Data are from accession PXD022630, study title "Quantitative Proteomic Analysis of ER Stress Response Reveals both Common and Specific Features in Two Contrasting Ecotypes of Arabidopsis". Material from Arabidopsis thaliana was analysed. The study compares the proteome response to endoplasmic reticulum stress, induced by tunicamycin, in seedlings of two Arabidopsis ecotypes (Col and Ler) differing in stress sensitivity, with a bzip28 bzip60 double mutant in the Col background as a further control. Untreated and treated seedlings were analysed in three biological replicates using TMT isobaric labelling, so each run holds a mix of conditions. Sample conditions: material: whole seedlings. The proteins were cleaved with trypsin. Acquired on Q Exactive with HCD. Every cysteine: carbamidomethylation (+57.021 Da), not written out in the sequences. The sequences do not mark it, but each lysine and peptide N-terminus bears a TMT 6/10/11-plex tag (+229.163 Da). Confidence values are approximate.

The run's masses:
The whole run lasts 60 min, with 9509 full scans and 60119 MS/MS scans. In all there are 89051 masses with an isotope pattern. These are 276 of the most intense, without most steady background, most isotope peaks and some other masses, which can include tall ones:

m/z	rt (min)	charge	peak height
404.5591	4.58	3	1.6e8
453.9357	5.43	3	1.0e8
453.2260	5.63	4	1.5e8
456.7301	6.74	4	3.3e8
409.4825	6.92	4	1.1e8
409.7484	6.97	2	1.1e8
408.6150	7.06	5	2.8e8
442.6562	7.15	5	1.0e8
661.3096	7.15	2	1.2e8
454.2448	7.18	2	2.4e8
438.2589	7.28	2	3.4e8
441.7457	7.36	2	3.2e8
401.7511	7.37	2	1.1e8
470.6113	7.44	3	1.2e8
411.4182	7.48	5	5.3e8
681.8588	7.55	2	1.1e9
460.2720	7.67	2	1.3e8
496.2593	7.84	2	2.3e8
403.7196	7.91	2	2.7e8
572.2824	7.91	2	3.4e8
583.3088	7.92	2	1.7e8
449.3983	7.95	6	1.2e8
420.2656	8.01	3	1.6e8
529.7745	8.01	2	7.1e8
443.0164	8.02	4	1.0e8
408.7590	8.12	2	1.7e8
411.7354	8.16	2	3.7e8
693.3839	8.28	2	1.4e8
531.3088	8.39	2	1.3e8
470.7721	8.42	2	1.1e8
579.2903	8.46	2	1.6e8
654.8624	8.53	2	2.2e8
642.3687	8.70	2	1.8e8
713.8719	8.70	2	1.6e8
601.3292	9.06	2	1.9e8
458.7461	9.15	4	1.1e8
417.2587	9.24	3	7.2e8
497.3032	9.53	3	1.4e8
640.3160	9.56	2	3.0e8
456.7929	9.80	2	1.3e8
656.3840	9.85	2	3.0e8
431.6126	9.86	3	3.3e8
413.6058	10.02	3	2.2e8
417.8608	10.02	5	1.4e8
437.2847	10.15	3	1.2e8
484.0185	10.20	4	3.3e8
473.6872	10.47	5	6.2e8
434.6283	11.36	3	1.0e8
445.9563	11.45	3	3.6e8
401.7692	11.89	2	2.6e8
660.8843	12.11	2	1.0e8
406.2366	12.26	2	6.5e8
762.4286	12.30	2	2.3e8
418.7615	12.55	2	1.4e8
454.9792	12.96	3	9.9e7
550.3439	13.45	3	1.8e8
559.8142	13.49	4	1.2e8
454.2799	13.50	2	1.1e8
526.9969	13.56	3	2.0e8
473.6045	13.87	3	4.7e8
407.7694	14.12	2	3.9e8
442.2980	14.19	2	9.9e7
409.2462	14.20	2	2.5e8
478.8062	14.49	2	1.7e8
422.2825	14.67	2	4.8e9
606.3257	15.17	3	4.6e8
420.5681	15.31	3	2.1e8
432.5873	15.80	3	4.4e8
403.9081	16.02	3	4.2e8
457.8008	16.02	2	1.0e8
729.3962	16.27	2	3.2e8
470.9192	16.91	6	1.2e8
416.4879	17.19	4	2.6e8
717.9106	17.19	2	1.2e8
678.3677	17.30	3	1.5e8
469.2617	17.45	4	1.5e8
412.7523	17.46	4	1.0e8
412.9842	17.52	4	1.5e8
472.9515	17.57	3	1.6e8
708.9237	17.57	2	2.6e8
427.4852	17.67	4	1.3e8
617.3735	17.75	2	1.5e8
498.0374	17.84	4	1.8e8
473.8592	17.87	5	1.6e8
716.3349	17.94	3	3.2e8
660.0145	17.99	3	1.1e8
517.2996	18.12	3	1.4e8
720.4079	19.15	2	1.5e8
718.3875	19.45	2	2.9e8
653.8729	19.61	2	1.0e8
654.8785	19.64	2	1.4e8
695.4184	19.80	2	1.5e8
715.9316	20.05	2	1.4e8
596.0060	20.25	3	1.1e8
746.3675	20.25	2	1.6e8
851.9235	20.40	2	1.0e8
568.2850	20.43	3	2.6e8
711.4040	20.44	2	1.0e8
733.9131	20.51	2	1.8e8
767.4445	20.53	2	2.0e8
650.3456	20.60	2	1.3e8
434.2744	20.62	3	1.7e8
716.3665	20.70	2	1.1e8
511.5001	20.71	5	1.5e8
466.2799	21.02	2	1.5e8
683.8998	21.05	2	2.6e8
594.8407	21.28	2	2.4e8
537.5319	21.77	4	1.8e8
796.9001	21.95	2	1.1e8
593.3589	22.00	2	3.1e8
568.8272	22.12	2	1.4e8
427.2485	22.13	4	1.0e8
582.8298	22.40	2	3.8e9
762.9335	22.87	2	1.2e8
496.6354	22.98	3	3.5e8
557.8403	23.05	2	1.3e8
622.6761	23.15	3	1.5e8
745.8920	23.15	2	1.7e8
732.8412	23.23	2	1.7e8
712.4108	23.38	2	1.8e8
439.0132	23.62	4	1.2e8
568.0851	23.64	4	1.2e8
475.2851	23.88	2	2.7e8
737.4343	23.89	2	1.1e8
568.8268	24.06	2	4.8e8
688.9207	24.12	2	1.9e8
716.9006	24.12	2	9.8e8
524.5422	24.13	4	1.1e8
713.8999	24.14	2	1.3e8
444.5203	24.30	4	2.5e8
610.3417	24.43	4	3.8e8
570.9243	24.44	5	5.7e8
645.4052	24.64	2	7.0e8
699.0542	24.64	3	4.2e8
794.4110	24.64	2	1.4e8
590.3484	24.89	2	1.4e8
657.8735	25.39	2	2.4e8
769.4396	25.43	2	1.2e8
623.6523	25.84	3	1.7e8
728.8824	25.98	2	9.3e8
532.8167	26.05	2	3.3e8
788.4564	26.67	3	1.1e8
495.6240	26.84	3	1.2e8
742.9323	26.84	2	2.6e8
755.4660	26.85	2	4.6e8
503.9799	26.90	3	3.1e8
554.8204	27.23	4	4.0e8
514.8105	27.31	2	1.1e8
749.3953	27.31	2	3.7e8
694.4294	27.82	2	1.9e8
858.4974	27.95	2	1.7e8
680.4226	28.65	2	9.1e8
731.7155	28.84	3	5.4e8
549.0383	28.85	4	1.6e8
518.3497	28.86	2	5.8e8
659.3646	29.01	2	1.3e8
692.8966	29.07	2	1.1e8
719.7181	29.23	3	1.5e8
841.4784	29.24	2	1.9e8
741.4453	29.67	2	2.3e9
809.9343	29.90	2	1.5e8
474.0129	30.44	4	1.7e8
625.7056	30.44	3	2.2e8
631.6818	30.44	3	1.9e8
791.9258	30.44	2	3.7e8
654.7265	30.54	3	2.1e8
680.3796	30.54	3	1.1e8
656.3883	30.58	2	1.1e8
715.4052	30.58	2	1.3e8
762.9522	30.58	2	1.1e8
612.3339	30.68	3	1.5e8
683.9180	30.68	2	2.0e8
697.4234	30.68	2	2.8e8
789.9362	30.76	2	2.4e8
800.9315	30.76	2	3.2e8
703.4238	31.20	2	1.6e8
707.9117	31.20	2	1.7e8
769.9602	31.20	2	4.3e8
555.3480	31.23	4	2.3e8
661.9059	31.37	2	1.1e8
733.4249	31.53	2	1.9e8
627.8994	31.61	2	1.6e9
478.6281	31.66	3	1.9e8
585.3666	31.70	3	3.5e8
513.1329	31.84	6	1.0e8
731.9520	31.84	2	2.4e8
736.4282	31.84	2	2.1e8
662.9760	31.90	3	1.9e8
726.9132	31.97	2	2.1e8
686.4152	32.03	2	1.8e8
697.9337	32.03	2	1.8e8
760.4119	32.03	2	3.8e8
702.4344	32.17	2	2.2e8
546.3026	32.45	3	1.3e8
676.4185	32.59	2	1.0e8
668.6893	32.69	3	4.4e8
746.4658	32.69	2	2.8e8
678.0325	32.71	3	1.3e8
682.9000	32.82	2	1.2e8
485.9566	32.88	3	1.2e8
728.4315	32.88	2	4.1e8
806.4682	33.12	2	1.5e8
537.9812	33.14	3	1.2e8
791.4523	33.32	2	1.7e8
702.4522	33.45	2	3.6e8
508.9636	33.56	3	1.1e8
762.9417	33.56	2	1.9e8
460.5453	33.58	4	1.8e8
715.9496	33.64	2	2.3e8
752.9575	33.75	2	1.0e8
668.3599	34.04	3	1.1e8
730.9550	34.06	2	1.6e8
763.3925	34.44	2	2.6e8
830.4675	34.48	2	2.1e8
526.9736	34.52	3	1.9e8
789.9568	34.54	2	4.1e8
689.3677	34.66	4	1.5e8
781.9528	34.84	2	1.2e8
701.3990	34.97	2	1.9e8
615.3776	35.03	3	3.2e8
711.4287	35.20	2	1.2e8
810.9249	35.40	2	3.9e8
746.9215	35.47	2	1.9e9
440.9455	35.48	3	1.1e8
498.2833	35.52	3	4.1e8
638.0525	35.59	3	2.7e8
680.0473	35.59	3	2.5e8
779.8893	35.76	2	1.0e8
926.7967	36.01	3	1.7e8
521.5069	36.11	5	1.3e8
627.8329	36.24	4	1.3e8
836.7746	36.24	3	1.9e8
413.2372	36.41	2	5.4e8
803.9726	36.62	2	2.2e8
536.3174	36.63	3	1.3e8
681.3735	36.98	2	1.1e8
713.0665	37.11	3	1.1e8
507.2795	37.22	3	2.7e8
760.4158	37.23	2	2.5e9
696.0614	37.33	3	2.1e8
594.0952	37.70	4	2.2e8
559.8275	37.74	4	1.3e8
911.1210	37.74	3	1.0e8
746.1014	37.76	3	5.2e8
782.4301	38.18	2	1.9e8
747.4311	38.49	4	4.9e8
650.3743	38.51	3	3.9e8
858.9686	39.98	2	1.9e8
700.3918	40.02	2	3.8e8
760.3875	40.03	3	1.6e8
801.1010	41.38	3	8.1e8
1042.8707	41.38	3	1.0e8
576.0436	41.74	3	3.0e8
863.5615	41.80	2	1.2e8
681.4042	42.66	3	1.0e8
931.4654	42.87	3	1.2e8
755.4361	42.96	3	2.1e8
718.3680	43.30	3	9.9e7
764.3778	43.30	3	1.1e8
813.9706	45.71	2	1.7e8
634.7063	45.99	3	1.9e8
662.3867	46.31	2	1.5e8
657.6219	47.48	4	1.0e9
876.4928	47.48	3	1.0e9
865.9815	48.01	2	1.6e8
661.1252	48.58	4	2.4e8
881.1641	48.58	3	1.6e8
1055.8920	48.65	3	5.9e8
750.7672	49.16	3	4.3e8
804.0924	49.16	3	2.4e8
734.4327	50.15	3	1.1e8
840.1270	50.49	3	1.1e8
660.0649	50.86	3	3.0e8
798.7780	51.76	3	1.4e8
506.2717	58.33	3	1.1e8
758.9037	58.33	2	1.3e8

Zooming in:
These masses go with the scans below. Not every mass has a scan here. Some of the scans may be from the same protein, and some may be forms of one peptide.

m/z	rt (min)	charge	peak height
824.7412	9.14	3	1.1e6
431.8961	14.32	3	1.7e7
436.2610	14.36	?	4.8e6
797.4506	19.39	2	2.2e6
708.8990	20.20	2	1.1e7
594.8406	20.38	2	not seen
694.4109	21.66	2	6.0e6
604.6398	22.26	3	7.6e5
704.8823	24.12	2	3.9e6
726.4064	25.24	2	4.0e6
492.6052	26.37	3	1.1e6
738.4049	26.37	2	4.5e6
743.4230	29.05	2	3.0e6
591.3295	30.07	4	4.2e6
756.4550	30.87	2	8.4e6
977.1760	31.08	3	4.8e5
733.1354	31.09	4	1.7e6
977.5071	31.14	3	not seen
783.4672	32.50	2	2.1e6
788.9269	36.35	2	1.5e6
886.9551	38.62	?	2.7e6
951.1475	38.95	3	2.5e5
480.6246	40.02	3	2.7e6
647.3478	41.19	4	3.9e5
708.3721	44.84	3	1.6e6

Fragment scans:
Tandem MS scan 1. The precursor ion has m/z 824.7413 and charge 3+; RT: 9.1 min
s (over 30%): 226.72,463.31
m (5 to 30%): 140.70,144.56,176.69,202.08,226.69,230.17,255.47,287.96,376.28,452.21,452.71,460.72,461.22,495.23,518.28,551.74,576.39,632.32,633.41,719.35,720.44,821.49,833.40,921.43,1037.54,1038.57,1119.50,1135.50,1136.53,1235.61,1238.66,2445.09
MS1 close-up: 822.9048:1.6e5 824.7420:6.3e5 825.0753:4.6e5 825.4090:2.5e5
Interpreted peaks:
376.28  y1
463.31  y2
576.39  y3
633.41  y4
720.44  y5
821.49  y6
518.28  b4
632.32  b5
719.35  b6
833.40  b7
1135.50  b10
202.08  SN internal
230.17  whole tag
What it could be: {"SGGSNSNSSQVNSSETSGLSK": "secure"}
From: Protein CLMP1 (CLMP1, O48802)

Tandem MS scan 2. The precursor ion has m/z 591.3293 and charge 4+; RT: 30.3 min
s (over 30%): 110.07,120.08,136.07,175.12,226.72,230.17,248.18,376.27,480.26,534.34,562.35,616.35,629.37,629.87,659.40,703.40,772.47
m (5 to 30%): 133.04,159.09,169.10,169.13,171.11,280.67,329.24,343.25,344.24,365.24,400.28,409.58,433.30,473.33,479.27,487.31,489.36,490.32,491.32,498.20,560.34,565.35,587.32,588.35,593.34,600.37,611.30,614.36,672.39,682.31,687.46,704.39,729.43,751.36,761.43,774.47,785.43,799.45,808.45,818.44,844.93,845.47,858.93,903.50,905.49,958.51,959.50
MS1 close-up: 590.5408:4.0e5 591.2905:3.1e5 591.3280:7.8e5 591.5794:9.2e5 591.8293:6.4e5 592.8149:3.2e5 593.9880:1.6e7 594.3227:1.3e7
Interpreted peaks:
376.27  y1
433.30  y2
534.34  y3
905.49  y6
629.37  y9^2
329.24  b1
400.28  b2
487.31  b3
616.35  b4
729.43  b5
958.51  b7
808.45  y12-18^2
785.43  b12-17^2
588.35  a4
120.08  imm(F)
230.17  whole tag
629.87  y9^2+i
What it could be: {"VASEINDFPVREEITGK": "secure"}
From: hypothetical protein (AXX17_At3g03390, A0A178V543)

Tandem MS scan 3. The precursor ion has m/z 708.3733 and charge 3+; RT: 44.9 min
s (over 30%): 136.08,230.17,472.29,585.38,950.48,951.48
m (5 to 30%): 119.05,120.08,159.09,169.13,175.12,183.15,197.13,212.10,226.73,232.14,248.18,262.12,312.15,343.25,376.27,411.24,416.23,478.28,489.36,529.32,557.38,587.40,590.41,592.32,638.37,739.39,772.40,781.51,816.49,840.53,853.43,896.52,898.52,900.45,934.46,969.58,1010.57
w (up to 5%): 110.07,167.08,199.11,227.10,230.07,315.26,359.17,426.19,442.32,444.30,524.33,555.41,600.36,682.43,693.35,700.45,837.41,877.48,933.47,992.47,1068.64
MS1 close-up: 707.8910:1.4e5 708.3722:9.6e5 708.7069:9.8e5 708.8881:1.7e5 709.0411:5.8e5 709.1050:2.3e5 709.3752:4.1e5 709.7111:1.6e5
Interpreted peaks:
175.12  y1
232.14  y2
478.28  y4
592.32  y5
739.39  y6
853.43  y7
950.48  y8
343.25  b1
472.29  b2
585.38  b3
682.43  b4
781.51  b5
896.52  b6
1010.57  b7
933.47  y8-17
315.26  a1
444.30  a2
557.38  a3
169.13  PV-28 internal
197.13  PV internal
212.10  PN internal
230.07  DN internal
262.12  NF internal
312.15  PVD internal
359.17  PNF internal
426.19  PVDN internal
120.08  imm(F)
136.08  imm(Y)
230.17  whole tag
934.46  y8-17+i
951.48  y8+i
What it could be: {"LEIPVDNYPNFNFVGR": "secure"}
From: KH domain-containing protein At2g38610 (At2g38610, Q9ZVI3)

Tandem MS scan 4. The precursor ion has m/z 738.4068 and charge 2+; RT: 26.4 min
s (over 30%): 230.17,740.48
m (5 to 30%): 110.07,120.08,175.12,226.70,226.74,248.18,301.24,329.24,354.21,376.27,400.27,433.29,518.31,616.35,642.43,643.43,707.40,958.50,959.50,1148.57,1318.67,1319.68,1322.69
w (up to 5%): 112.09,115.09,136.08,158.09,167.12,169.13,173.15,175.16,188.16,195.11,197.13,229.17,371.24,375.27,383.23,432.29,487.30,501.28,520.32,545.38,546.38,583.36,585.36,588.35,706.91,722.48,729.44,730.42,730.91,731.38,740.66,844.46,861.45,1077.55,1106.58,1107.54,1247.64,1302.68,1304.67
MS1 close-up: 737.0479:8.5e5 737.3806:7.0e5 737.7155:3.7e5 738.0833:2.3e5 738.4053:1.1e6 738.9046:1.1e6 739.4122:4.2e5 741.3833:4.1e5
Compared with scan 2, the neutral mass is about 886.49 Da lighter. Recurring here: scan 2's b1, b2, b3, b4, b5 and b7.
Interpreted peaks:
175.12  y1
371.24  y3
518.31  y4
329.24  b1
400.27  b2
487.30  b3
616.35  b4
729.44  b5
958.50  b7
158.09  y1-17
354.21  y3-17
501.28  y4-17
301.24  a1
588.35  a4
112.09  imm(R-17)
120.08  imm(F)
230.17  whole tag
What it could be: {"VASEINDFPVR": "secure"}
From: hypothetical protein (AXX17_At3g03390, A0A178V543)

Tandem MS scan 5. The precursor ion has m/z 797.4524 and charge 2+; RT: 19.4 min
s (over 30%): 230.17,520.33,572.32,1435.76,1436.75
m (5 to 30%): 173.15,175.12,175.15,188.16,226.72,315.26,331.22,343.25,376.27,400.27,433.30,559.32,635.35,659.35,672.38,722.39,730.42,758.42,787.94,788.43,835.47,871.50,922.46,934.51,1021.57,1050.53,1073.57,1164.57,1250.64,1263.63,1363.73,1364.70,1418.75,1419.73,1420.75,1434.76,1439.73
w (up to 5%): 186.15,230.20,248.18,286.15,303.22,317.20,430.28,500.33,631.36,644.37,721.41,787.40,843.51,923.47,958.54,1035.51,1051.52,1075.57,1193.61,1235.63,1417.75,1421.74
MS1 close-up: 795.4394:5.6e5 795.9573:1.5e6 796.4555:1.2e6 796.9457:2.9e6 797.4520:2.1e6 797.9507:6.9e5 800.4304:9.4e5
Interpreted peaks:
376.27  y1
433.30  y2
520.33  y3
635.35  y4
722.39  y5
835.47  y6
1021.57  y8
1193.61  y10
1250.64  y11
343.25  b1
400.27  b2
572.32  b4
659.35  b5
758.42  b6
871.50  b7
958.54  b8
1073.57  b9
315.26  a1
631.36  a5
730.42  a6
843.51  a7
787.94  p-18^2
788.43  p-17^2
230.17  whole tag
What it could be: {"IGGDSVISDSGK with an M+1 precursor": "probable"}
From: 6-phosphofructo-2-kinase/fructose-2,6-bisphosphatase (FKFBP, Q9MB58)

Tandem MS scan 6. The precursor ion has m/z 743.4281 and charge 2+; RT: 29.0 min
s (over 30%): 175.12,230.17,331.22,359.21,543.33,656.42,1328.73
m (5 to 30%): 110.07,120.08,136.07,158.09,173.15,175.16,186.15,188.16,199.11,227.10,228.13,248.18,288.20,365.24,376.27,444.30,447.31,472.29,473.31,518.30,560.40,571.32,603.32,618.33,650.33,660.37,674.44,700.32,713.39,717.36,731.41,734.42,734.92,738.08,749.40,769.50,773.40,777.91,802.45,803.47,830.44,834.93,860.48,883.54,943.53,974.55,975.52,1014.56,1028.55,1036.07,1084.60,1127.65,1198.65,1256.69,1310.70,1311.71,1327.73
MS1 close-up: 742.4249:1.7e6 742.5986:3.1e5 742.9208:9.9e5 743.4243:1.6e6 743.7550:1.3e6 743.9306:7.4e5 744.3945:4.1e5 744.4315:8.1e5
Interpreted peaks:
175.12  y1
288.20  y2
603.32  y5
717.36  y6
830.44  y7
943.53  y8
1014.56  y9
1127.65  y10
359.21  b1
472.29  b2
543.33  b3
656.42  b4
769.50  b5
883.54  b6
1198.65  b9
158.09  y1-17
331.22  a1
444.30  a2
734.42  p-18^2
734.92  p-17^2
228.13  LN internal
230.17  whole tag
What it could be: {"ELALLNSNNLR": "secure"}
From: KH domain-containing protein At2g38610 (At2g38610, Q9ZVI3)

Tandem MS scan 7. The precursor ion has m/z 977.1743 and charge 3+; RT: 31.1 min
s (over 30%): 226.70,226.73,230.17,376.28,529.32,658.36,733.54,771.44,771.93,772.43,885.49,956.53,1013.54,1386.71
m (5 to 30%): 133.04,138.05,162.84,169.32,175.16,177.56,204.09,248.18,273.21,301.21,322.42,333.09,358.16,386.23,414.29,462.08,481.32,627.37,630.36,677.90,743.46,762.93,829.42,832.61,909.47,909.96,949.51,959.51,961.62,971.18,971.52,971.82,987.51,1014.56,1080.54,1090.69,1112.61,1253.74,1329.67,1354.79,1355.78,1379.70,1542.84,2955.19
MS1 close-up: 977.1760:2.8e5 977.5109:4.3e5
Interpreted peaks:
376.28  y1
733.54  y2
832.61  y3
961.62  y4
481.32  y4^2
1090.69  y5
1253.74  y6
627.37  y6^2
1354.79  y7
677.90  y7^2
1542.84  y9
771.93  y9^2
909.47  y11^2
987.51  y13^2
301.21  b1
414.29  b2
529.32  b3
658.36  b4
771.44  b5
885.49  b6
956.53  b7
1013.54  b8
1112.61  b9
762.93  y9-18^2
273.21  a1
630.36  a4
971.18  p-18^3
971.52  p-17^3
333.09  CDG internal
358.16  LDE internal
133.04  imm(C(cam))
230.17  whole tag
772.43  y9^2+i
909.96  y11^2+i
1014.56  b8+i
1355.78  y7+i
What it could be: {"ALDEINAGVCDGMTYEEVKK": "secure"}
From: 6-phosphofructo-2-kinase/fructose-2,6-bisphosphatase (FKFBP, Q9MB58)

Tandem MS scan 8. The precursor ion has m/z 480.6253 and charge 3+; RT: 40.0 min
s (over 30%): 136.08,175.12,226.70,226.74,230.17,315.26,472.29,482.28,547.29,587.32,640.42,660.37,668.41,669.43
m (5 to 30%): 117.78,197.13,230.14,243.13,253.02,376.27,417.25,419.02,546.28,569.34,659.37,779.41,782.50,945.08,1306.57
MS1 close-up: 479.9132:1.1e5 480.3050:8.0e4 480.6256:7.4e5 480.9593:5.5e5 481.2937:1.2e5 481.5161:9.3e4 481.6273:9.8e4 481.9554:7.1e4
Interpreted peaks:
175.12  y1
417.25  y3
546.28  y4
659.37  y5
472.29  b2
569.34  b3
668.41  b4
315.26  a1
640.42  a4
230.17  whole tag
What it could be: {"LEPVIIELER": "secure"}
From: 6-phosphofructo-2-kinase/fructose-2,6-bisphosphatase (FKFBP, Q9MB58)

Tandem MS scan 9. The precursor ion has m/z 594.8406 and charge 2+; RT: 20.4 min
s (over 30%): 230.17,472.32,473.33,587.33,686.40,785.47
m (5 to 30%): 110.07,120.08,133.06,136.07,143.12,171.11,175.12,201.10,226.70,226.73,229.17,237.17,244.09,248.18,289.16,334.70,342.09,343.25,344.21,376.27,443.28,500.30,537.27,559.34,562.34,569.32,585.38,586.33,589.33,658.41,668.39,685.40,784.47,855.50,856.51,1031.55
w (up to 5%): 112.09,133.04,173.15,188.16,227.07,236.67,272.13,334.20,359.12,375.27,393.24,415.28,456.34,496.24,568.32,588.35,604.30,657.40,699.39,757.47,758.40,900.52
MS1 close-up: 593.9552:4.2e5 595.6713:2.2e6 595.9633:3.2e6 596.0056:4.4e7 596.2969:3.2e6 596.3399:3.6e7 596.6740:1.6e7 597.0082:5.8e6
Interpreted peaks:
175.12  y1
289.16  y2
604.30  y5
343.25  b1
456.34  b2
585.38  b3
785.47  b5
900.52  b6
272.13  y2-17
586.33  p-17^2
112.09  imm(R-17)
230.17  whole tag
What it could be: {"IIEISDNR": "probable"}
From: RNA-binding KH domain-containing protein RCF3 (RCF3, Q8W4B1)

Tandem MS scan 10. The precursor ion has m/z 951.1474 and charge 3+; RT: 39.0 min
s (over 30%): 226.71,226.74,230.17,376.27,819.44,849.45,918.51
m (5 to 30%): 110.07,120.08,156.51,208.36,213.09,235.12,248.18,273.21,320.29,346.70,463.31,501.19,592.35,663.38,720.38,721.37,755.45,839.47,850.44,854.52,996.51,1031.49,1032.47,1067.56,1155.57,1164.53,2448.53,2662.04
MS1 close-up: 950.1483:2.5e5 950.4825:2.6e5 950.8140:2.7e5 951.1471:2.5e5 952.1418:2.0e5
Interpreted peaks:
376.27  y1
463.31  y2
592.35  y3
663.38  y4
849.45  y6
996.51  y7
1067.56  y8
720.38  b4
819.44  b5
918.51  b6
755.45  b5-64
854.52  b6-64
501.19  PDSSN internal
120.08  imm(F)
230.17  whole tag
721.37  b4+i
What it could be: {"EM(+15.99)TIVVPDSSNIYSAFGEAESK with an M+3 precursor": "probable"}
From: 6-phosphofructo-2-kinase/fructose-2,6-bisphosphatase (FKFBP, Q9MB58)

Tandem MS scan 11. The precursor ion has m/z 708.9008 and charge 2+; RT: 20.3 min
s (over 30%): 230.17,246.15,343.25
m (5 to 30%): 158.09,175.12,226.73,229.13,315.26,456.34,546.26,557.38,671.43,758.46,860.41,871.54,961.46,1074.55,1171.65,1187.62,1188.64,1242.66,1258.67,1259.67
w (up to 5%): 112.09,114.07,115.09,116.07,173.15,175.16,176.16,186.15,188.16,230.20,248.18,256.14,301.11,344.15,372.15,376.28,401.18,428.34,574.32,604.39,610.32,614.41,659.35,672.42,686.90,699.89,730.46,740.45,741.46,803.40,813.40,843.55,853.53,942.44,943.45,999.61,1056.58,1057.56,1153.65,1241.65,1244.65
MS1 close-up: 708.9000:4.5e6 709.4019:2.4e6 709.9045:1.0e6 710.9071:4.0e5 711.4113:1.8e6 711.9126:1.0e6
Interpreted peaks:
175.12  y1
246.15  y2
546.26  y5
659.35  y6
803.40  y8
860.41  y9
961.46  y10
1074.55  y11
343.25  b1
456.34  b2
557.38  b3
614.41  b4
671.43  b5
758.46  b6
871.54  b7
999.61  b8
1171.65  b10
158.09  y1-17
229.13  y2-17
344.15  y3-17
401.18  y4-17
943.45  y10-18
740.45  b6-18
853.53  b7-18
315.26  a1
428.34  a2
730.46  a6
843.55  a7
699.89  p-18^2
301.11  QGD internal
372.15  QGDA internal
112.09  imm(R-17)
230.17  whole tag
672.42  b5+i
741.46  b6-18+i
What it could be: {"LLTGGSLQGDAR": "secure"}
From: 6-phosphofructo-2-kinase/fructose-2,6-bisphosphatase (FKFBP, Q9MB58)

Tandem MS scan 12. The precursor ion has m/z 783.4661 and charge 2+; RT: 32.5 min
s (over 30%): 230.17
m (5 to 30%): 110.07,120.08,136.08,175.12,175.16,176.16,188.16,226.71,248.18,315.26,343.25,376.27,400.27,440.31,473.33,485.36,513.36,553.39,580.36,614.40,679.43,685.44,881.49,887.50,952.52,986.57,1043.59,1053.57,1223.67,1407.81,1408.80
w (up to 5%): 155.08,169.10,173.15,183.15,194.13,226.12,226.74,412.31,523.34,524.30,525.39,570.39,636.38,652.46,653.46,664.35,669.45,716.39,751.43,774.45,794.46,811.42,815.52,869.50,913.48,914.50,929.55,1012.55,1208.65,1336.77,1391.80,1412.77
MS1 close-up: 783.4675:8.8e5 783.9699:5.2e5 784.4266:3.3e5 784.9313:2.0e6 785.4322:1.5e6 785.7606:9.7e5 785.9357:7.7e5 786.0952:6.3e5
Interpreted peaks:
376.27  y1
523.34  y2
580.36  y3
679.43  y4
794.46  y5
881.49  y6
952.52  y7
1053.57  y8
1223.67  y10
343.25  b1
400.27  b2
513.36  b3
614.40  b4
685.44  b5
887.50  b7
986.57  b8
1043.59  b9
869.50  b7-18
315.26  a1
485.36  a3
774.45  p-18^2
120.08  imm(F)
230.17  whole tag
What it could be: {"IGITASDVGFK": "secure"}
From: Histidine--tRNA ligase, chloroplastic/mitochondrial (At3g46100, O82413)

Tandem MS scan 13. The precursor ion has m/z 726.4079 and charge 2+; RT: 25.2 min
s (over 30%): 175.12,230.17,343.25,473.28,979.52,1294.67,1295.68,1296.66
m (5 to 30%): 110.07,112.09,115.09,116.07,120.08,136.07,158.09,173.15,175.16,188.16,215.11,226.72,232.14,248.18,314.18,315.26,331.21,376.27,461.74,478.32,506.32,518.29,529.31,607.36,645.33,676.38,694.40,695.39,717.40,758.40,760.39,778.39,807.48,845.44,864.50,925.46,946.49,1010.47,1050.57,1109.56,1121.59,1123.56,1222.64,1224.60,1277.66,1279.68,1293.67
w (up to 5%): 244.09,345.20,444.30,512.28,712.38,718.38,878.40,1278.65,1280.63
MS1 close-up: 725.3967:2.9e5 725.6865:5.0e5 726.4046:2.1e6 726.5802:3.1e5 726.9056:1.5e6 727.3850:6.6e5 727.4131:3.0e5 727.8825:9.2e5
Interpreted peaks:
175.12  y1
473.28  y4
1010.47  y8
1109.56  y9
343.25  b1
864.50  b5
979.52  b6
1277.66  b9
158.09  y1-17
845.44  y7-18
315.26  a1
717.40  p-18^2
112.09  imm(R-17)
120.08  imm(F)
230.17  whole tag
1278.65  b9+i
What it could be: {"LVFFQDQVAR": "favoured"}
From: VTT domain-containing protein (At4g17790, A0A178UZQ7), if the peptide is right

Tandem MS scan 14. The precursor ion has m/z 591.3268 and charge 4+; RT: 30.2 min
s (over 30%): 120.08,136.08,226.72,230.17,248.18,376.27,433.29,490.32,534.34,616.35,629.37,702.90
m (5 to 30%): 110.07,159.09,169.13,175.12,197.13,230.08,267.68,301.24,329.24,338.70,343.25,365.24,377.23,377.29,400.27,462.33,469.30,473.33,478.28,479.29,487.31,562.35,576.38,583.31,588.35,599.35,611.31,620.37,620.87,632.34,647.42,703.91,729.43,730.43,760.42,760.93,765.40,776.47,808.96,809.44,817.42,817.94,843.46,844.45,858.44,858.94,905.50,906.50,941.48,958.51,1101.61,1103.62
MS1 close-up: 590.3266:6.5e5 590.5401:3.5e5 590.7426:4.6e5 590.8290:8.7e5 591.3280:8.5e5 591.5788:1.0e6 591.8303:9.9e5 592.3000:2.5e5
Same precursor as scan 2 and at about the same time. The peaks in common include that scan's b4, b5, b7, y1, y2, y3, y6 and y9^2.
Interpreted peaks:
376.27  y1
433.29  y2
534.34  y3
267.68  y3^2
647.42  y4
776.47  y5
905.50  y6
629.37  y9^2
702.90  y10^2
760.42  y11^2
817.42  y12^2
329.24  b1
400.27  b2
487.31  b3
616.35  b4
729.43  b5
843.46  b6
958.51  b7
858.44  b13^2
620.37  y9-18^2
620.87  y9-17^2
469.30  b3-18
941.48  b7-17
301.24  a1
588.35  a4
169.13  PV-28 internal
197.13  PV internal
230.08  ND internal
611.31  PVREE internal
120.08  imm(F)
230.17  whole tag
730.43  b5+i
760.93  y11^2+i
858.94  b13^2+i
906.50  y6+i
What it could be: {"VASEINDFPVREEITGK": "secure"}
From: hypothetical protein (AXX17_At3g03390, A0A178V543)

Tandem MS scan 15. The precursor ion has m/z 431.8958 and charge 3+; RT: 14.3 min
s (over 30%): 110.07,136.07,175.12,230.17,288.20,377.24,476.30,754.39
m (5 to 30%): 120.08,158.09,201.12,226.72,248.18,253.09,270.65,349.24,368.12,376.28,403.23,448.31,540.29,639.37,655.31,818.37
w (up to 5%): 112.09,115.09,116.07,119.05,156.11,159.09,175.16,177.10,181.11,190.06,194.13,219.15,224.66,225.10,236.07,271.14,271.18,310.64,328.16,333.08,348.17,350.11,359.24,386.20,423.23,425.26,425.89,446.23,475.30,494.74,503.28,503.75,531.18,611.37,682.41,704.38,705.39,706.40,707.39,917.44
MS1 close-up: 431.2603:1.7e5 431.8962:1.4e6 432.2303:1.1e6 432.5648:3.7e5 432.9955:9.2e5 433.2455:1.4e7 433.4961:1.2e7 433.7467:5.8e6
Interpreted peaks:
175.12  y1
288.20  y2
403.23  y3
540.29  y4
270.65  y4^2
655.31  y5
328.16  y5^2
818.37  y6
917.44  y7
377.24  b1
476.30  b2
639.37  b3
754.39  b4
446.23  b5^2
503.75  b6^2
158.09  y1-17
386.20  y3-17
494.74  b6-18^2
349.24  a1
448.31  a2
611.37  a3
425.89  p-18^3
225.10  DH-28 internal
253.09  DH internal
368.12  DHD internal
531.18  YDHD internal
110.07  imm(H)
112.09  imm(R-17)
120.08  imm(F)
136.07  imm(Y)
230.17  whole tag
159.09  y1-17+i
What it could be: {"FVYDHDIR": "secure"}
From: Protein CLMP1 (CLMP1, O48802)

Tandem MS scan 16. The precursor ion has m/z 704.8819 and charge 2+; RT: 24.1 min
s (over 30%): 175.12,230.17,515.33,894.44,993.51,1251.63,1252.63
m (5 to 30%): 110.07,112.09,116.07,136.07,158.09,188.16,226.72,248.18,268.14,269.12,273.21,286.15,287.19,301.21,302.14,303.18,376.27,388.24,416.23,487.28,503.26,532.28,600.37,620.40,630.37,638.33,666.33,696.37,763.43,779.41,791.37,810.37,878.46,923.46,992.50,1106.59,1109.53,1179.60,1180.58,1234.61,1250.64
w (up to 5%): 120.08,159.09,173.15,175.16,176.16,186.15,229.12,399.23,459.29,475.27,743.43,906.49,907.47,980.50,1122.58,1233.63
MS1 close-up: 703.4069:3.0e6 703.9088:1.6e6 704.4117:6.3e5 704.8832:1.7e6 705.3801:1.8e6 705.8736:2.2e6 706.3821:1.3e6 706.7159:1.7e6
Interpreted peaks:
175.12  y1
303.18  y2
515.33  y4
630.37  y5
743.43  y6
906.49  y7
1122.58  y9
287.19  b1
416.23  b2
503.26  b3
666.33  b4
779.41  b5
894.44  b6
993.51  b7
1106.59  b8
158.09  y1-17
286.15  y2-17
399.23  y3-17
388.24  a2
475.27  a3
638.33  a4
696.37  p-17^2
229.12  LD internal
112.09  imm(R-17)
136.07  imm(Y)
230.17  whole tag
What it could be: {"GESYLDVIQR": "secure"}
From: 6-phosphofructo-2-kinase/fructose-2,6-bisphosphatase (FKFBP, Q9MB58)
Looks chimeric with: AWLYDNVGSR/2 at m/z 705.37, with b2 487.28, y5 532.28, b3 600.37, b4 763.43, y7 810.37, b5 878.46, y8 923.46, b6 992.50, y9 1109.53

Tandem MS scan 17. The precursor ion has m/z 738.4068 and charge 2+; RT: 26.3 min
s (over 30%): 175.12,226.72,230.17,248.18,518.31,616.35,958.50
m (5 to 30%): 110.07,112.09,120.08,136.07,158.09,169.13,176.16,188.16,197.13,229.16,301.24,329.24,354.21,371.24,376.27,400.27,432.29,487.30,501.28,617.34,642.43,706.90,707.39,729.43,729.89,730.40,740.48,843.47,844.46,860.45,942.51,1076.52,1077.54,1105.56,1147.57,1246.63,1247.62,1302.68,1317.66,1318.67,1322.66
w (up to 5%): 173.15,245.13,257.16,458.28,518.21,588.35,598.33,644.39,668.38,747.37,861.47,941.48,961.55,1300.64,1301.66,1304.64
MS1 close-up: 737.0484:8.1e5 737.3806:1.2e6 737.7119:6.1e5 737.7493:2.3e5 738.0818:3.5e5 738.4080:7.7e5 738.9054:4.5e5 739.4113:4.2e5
The same precursor as scan 4 and at about the same time. Shared peaks include scan 4's b2, b3, b4, b5, b7, y1, y3 and y4.
Interpreted peaks:
175.12  y1
371.24  y3
518.31  y4
747.37  y6
860.45  y7
1076.52  y9
1147.57  y10
329.24  b1
400.27  b2
487.30  b3
616.35  b4
729.43  b5
843.47  b6
958.50  b7
1105.56  b8
158.09  y1-17
257.16  y2-17
354.21  y3-17
501.28  y4-17
598.33  b4-18
941.48  b7-17
301.24  a1
588.35  a4
729.89  p-17^2
169.13  PV-28 internal
197.13  PV internal
245.13  FP internal
112.09  imm(R-17)
120.08  imm(F)
230.17  whole tag
617.34  b4+i
861.47  y7+i
What it could be: {"VASEINDFPVR": "secure"}
From: hypothetical protein (AXX17_At3g03390, A0A178V543)

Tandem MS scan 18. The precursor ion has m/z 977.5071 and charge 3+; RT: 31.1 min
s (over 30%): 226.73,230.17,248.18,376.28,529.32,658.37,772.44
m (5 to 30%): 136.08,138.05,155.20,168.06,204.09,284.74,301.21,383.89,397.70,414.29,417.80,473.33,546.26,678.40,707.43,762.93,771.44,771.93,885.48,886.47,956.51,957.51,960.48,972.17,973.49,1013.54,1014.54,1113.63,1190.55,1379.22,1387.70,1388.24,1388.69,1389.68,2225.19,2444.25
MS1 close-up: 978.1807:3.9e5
Against scan 7, this peptide measures about 1.00 Da heavier. The peaks in common include that scan's b1, b2, b3, b4, b5, y1 and y9^2. Moved by the same mass: that scan's b6 to 886.47, b7 to 957.51, b8 to 1014.54.
Interpreted peaks:
376.28  y1
771.93  y9^2
301.21  b1
414.29  b2
529.32  b3
658.37  b4
771.44  b5
886.47  b6
957.51  b7
1014.54  b8
762.93  y9-18^2
136.08  imm(Y)
230.17  whole tag
What it could be: {"ALDEIN(+0.98)AGVCDGMTYEEVKK": "favoured", "ALDEINAGVCDGMTYEEVKK with an M+1 precursor": "outside chance"}
Deamidation and a 13C precursor both add about 1 Da.
From: 6-phosphofructo-2-kinase/fructose-2,6-bisphosphatase (FKFBP, Q9MB58)

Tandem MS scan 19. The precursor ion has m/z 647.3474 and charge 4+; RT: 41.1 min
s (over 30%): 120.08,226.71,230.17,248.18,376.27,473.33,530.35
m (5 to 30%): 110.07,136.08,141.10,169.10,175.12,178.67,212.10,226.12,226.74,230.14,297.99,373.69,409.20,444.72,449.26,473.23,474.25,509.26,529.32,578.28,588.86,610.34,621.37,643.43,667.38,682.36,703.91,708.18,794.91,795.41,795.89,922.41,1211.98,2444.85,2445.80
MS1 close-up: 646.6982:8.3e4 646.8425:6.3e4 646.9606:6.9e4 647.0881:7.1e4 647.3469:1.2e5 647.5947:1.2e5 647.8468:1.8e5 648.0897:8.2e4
Interpreted peaks:
376.27  y1
473.33  y2
530.35  y3
643.43  y4
578.28  b3
682.36  b5-64
230.17  whole tag
What it could be: {"NSM(+15.99)PAAAGAVAAAAVADQMLGPK": "uncertain"}
From: 6-phosphofructo-2-kinase/fructose-2,6-bisphosphatase (FKFBP, Q9MB58), if the peptide is right

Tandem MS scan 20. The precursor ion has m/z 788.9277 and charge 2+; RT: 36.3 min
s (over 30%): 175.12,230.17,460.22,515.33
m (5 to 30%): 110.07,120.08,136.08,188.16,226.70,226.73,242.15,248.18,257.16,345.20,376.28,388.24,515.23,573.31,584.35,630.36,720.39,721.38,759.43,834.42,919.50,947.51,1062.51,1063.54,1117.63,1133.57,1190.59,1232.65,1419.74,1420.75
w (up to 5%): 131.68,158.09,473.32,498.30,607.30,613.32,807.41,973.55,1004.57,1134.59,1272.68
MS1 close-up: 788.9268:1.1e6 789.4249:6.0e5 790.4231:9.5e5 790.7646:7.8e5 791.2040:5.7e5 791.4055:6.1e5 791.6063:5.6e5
Interpreted peaks:
175.12  y1
515.33  y5
630.36  y6
1004.57  y9
1117.63  y10
1232.65  y11
345.20  b1
460.22  b2
573.31  b3
720.39  b4
834.42  b5
947.51  b6
1062.51  b7
1133.57  b8
1190.59  b9
158.09  y1-17
257.16  y2-17
498.30  y5-17
613.32  y6-17
919.50  a6
242.15  AGI internal
120.08  imm(F)
230.17  whole tag
721.38  b4+i
What it could be: {"DDLFNIN(+0.98)AGIVR": "secure"}
From: Malate dehydrogenase 1, peroxisomal (PMDH1, O82399)

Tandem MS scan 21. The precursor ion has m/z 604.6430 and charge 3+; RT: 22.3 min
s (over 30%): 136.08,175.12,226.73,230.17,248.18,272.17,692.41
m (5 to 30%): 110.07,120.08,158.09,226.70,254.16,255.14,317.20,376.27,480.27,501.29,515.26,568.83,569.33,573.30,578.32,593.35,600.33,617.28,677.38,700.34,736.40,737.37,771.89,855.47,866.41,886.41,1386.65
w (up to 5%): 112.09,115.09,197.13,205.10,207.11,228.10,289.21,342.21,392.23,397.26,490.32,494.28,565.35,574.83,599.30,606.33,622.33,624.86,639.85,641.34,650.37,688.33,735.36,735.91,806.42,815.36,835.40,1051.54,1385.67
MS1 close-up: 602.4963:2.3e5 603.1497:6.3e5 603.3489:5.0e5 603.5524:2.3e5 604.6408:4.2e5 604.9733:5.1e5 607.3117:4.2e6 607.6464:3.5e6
Interpreted peaks:
175.12  y1
272.17  y2
515.26  y4
700.34  y6
815.36  y7
886.41  y8
317.20  b1
480.27  b2
593.35  b3
692.41  b4
855.47  b5
158.09  y1-17
254.16  y2-18
255.14  y2-17
289.21  a1
565.35  a3
112.09  imm(R-17)
136.08  imm(Y)
230.17  whole tag
What it could be: {"SYLVYAADNAENPR": "probable"}
From: 6-phosphofructo-2-kinase/fructose-2,6-bisphosphatase (FKFBP, Q9MB58)

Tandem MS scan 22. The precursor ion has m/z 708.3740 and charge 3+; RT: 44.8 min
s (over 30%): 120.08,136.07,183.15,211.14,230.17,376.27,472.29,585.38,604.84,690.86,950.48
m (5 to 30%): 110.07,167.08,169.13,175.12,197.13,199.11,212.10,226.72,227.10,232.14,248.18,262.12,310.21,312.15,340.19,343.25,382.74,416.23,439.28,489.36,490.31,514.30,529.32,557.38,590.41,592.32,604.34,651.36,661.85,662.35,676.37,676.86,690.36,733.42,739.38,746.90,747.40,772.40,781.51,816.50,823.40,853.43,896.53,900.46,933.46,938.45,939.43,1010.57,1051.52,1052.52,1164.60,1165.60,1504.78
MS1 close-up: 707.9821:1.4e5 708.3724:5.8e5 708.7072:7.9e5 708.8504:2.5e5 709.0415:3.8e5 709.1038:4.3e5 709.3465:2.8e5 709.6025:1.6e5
Same precursor as scan 3 and at about the same time. The peaks in common include that scan's b6, b7, y1, y2, y5, y6, y7 and y8.
Interpreted peaks:
175.12  y1
232.14  y2
592.32  y5
739.38  y6
853.43  y7
950.48  y8
343.25  b1
472.29  b2
585.38  b3
781.51  b5
896.53  b6
1010.57  b7
933.46  y8-17
557.38  a3
169.13  PV-28 internal
183.15  IP-28 internal
197.13  PV internal
211.14  IP internal
212.10  PN internal
262.12  NF internal
310.21  IPV internal
312.15  PVD internal
340.19  EIP internal
120.08  imm(F)
136.07  imm(Y)
230.17  whole tag
What it could be: {"LEIPVDNYPNFNFVGR": "secure"}
From: KH domain-containing protein At2g38610 (At2g38610, Q9ZVI3)

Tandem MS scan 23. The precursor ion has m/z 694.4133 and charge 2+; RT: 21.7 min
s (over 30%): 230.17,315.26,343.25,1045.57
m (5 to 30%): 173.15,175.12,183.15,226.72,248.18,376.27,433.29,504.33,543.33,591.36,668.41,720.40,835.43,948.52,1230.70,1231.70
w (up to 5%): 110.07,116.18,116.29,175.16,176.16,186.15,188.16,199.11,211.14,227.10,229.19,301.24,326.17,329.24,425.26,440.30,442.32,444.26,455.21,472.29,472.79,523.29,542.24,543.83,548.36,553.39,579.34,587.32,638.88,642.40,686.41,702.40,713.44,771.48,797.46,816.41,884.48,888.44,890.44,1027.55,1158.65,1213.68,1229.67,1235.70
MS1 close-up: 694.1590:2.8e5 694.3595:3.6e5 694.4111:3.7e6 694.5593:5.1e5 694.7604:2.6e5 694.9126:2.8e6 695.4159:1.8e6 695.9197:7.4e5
Interpreted peaks:
376.27  y1
433.29  y2
504.33  y3
591.36  y4
720.40  y5
835.43  y6
948.52  y7
1045.57  y8
523.29  y8^2
343.25  b1
440.30  b2
553.39  b3
668.41  b4
797.46  b5
884.48  b6
702.40  y5-18
1027.55  y8-18
315.26  a1
183.15  PL-28 internal
211.14  PL internal
326.17  PLD internal
455.21  PLDE internal
542.24  PLDES internal
230.17  whole tag
What it could be: {"IPLDESAGK": "secure"}
From: Protein CLMP1 (CLMP1, O48802)

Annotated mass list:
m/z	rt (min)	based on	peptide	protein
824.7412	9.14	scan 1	SGGSNSNSSQVNSSETSGLSK	CLMP1
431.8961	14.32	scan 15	FVYDHDIR	CLMP1
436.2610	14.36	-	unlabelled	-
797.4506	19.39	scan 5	IGGDSVISDSGK with an M+1 precursor	FKFBP
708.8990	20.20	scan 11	LLTGGSLQGDAR	FKFBP
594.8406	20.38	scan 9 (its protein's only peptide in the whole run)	IIEISDNR	RCF3 (rests on one peptide)
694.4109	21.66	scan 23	IPLDESAGK	CLMP1
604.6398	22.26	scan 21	SYLVYAADNAENPR	FKFBP
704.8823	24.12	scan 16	GESYLDVIQR	FKFBP
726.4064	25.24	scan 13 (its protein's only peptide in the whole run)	LVFFQDQVAR (uncertain)	VTT domain-containing protein (A0A178UZQ7), if the peptide is right (rests on one peptide)
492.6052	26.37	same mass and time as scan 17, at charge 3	VASEINDFPVR	hypothetical protein (A0A178V543)
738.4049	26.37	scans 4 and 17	VASEINDFPVR	hypothetical protein (A0A178V543)
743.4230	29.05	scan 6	ELALLNSNNLR	At2g38610
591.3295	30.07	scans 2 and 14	VASEINDFPVREEITGK	hypothetical protein (A0A178V543)
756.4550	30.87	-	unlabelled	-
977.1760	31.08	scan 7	ALDEINAGVCDGMTYEEVKK	FKFBP
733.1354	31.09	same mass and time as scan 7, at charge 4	ALDEINAGVCDGMTYEEVKK	FKFBP
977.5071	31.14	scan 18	ALDEIN(+0.98)AGVCDGMTYEEVKK (uncertain)	FKFBP
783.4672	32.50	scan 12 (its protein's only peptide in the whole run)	IGITASDVGFK	At3g46100 (rests on one peptide)
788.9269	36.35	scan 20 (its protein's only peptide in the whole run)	DDLFNIN(+0.98)AGIVR	PMDH1 (rests on one peptide)
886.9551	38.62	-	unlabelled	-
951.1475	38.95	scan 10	EM(+15.99)TIVVPDSSNIYSAFGEAESK with an M+3 precursor	FKFBP
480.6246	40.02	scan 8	LEPVIIELER	FKFBP
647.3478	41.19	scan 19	NSM(+15.99)PAAAGAVAAAAVADQMLGPK (uncertain)	FKFBP, if the peptide is right
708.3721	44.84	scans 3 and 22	LEIPVDNYPNFNFVGR	At2g38610

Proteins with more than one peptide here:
- Scans 1, 15 and 23: 3 peptides of Protein CLMP1 (CLMP1, O48802). These scans cover residues 11-31, 295-302 and 527-535 of its 751 residues.
- Scans 2, 4, 14 and 17: 2 peptides of hypothetical protein (AXX17_At3g03390, A0A178V543). These scans cover residues 57-73 of its 270 residues.
- Scans 3, 6 and 22: 2 peptides of KH domain-containing protein At2g38610 (At2g38610, Q9ZVI3). These scans cover residues 140-155 and 250-260 of its 286 residues.
- Scans 5, 7, 8, 10, 11, 16, 18 and 21: 7 peptides of 6-phosphofructo-2-kinase/fructose-2,6-bisphosphatase (FKFBP, Q9MB58). These scans cover residues 105-116, 200-213, 249-270, 569-580, 627-646 and 667-686 of its 744 residues. Scan 19 may belong here too.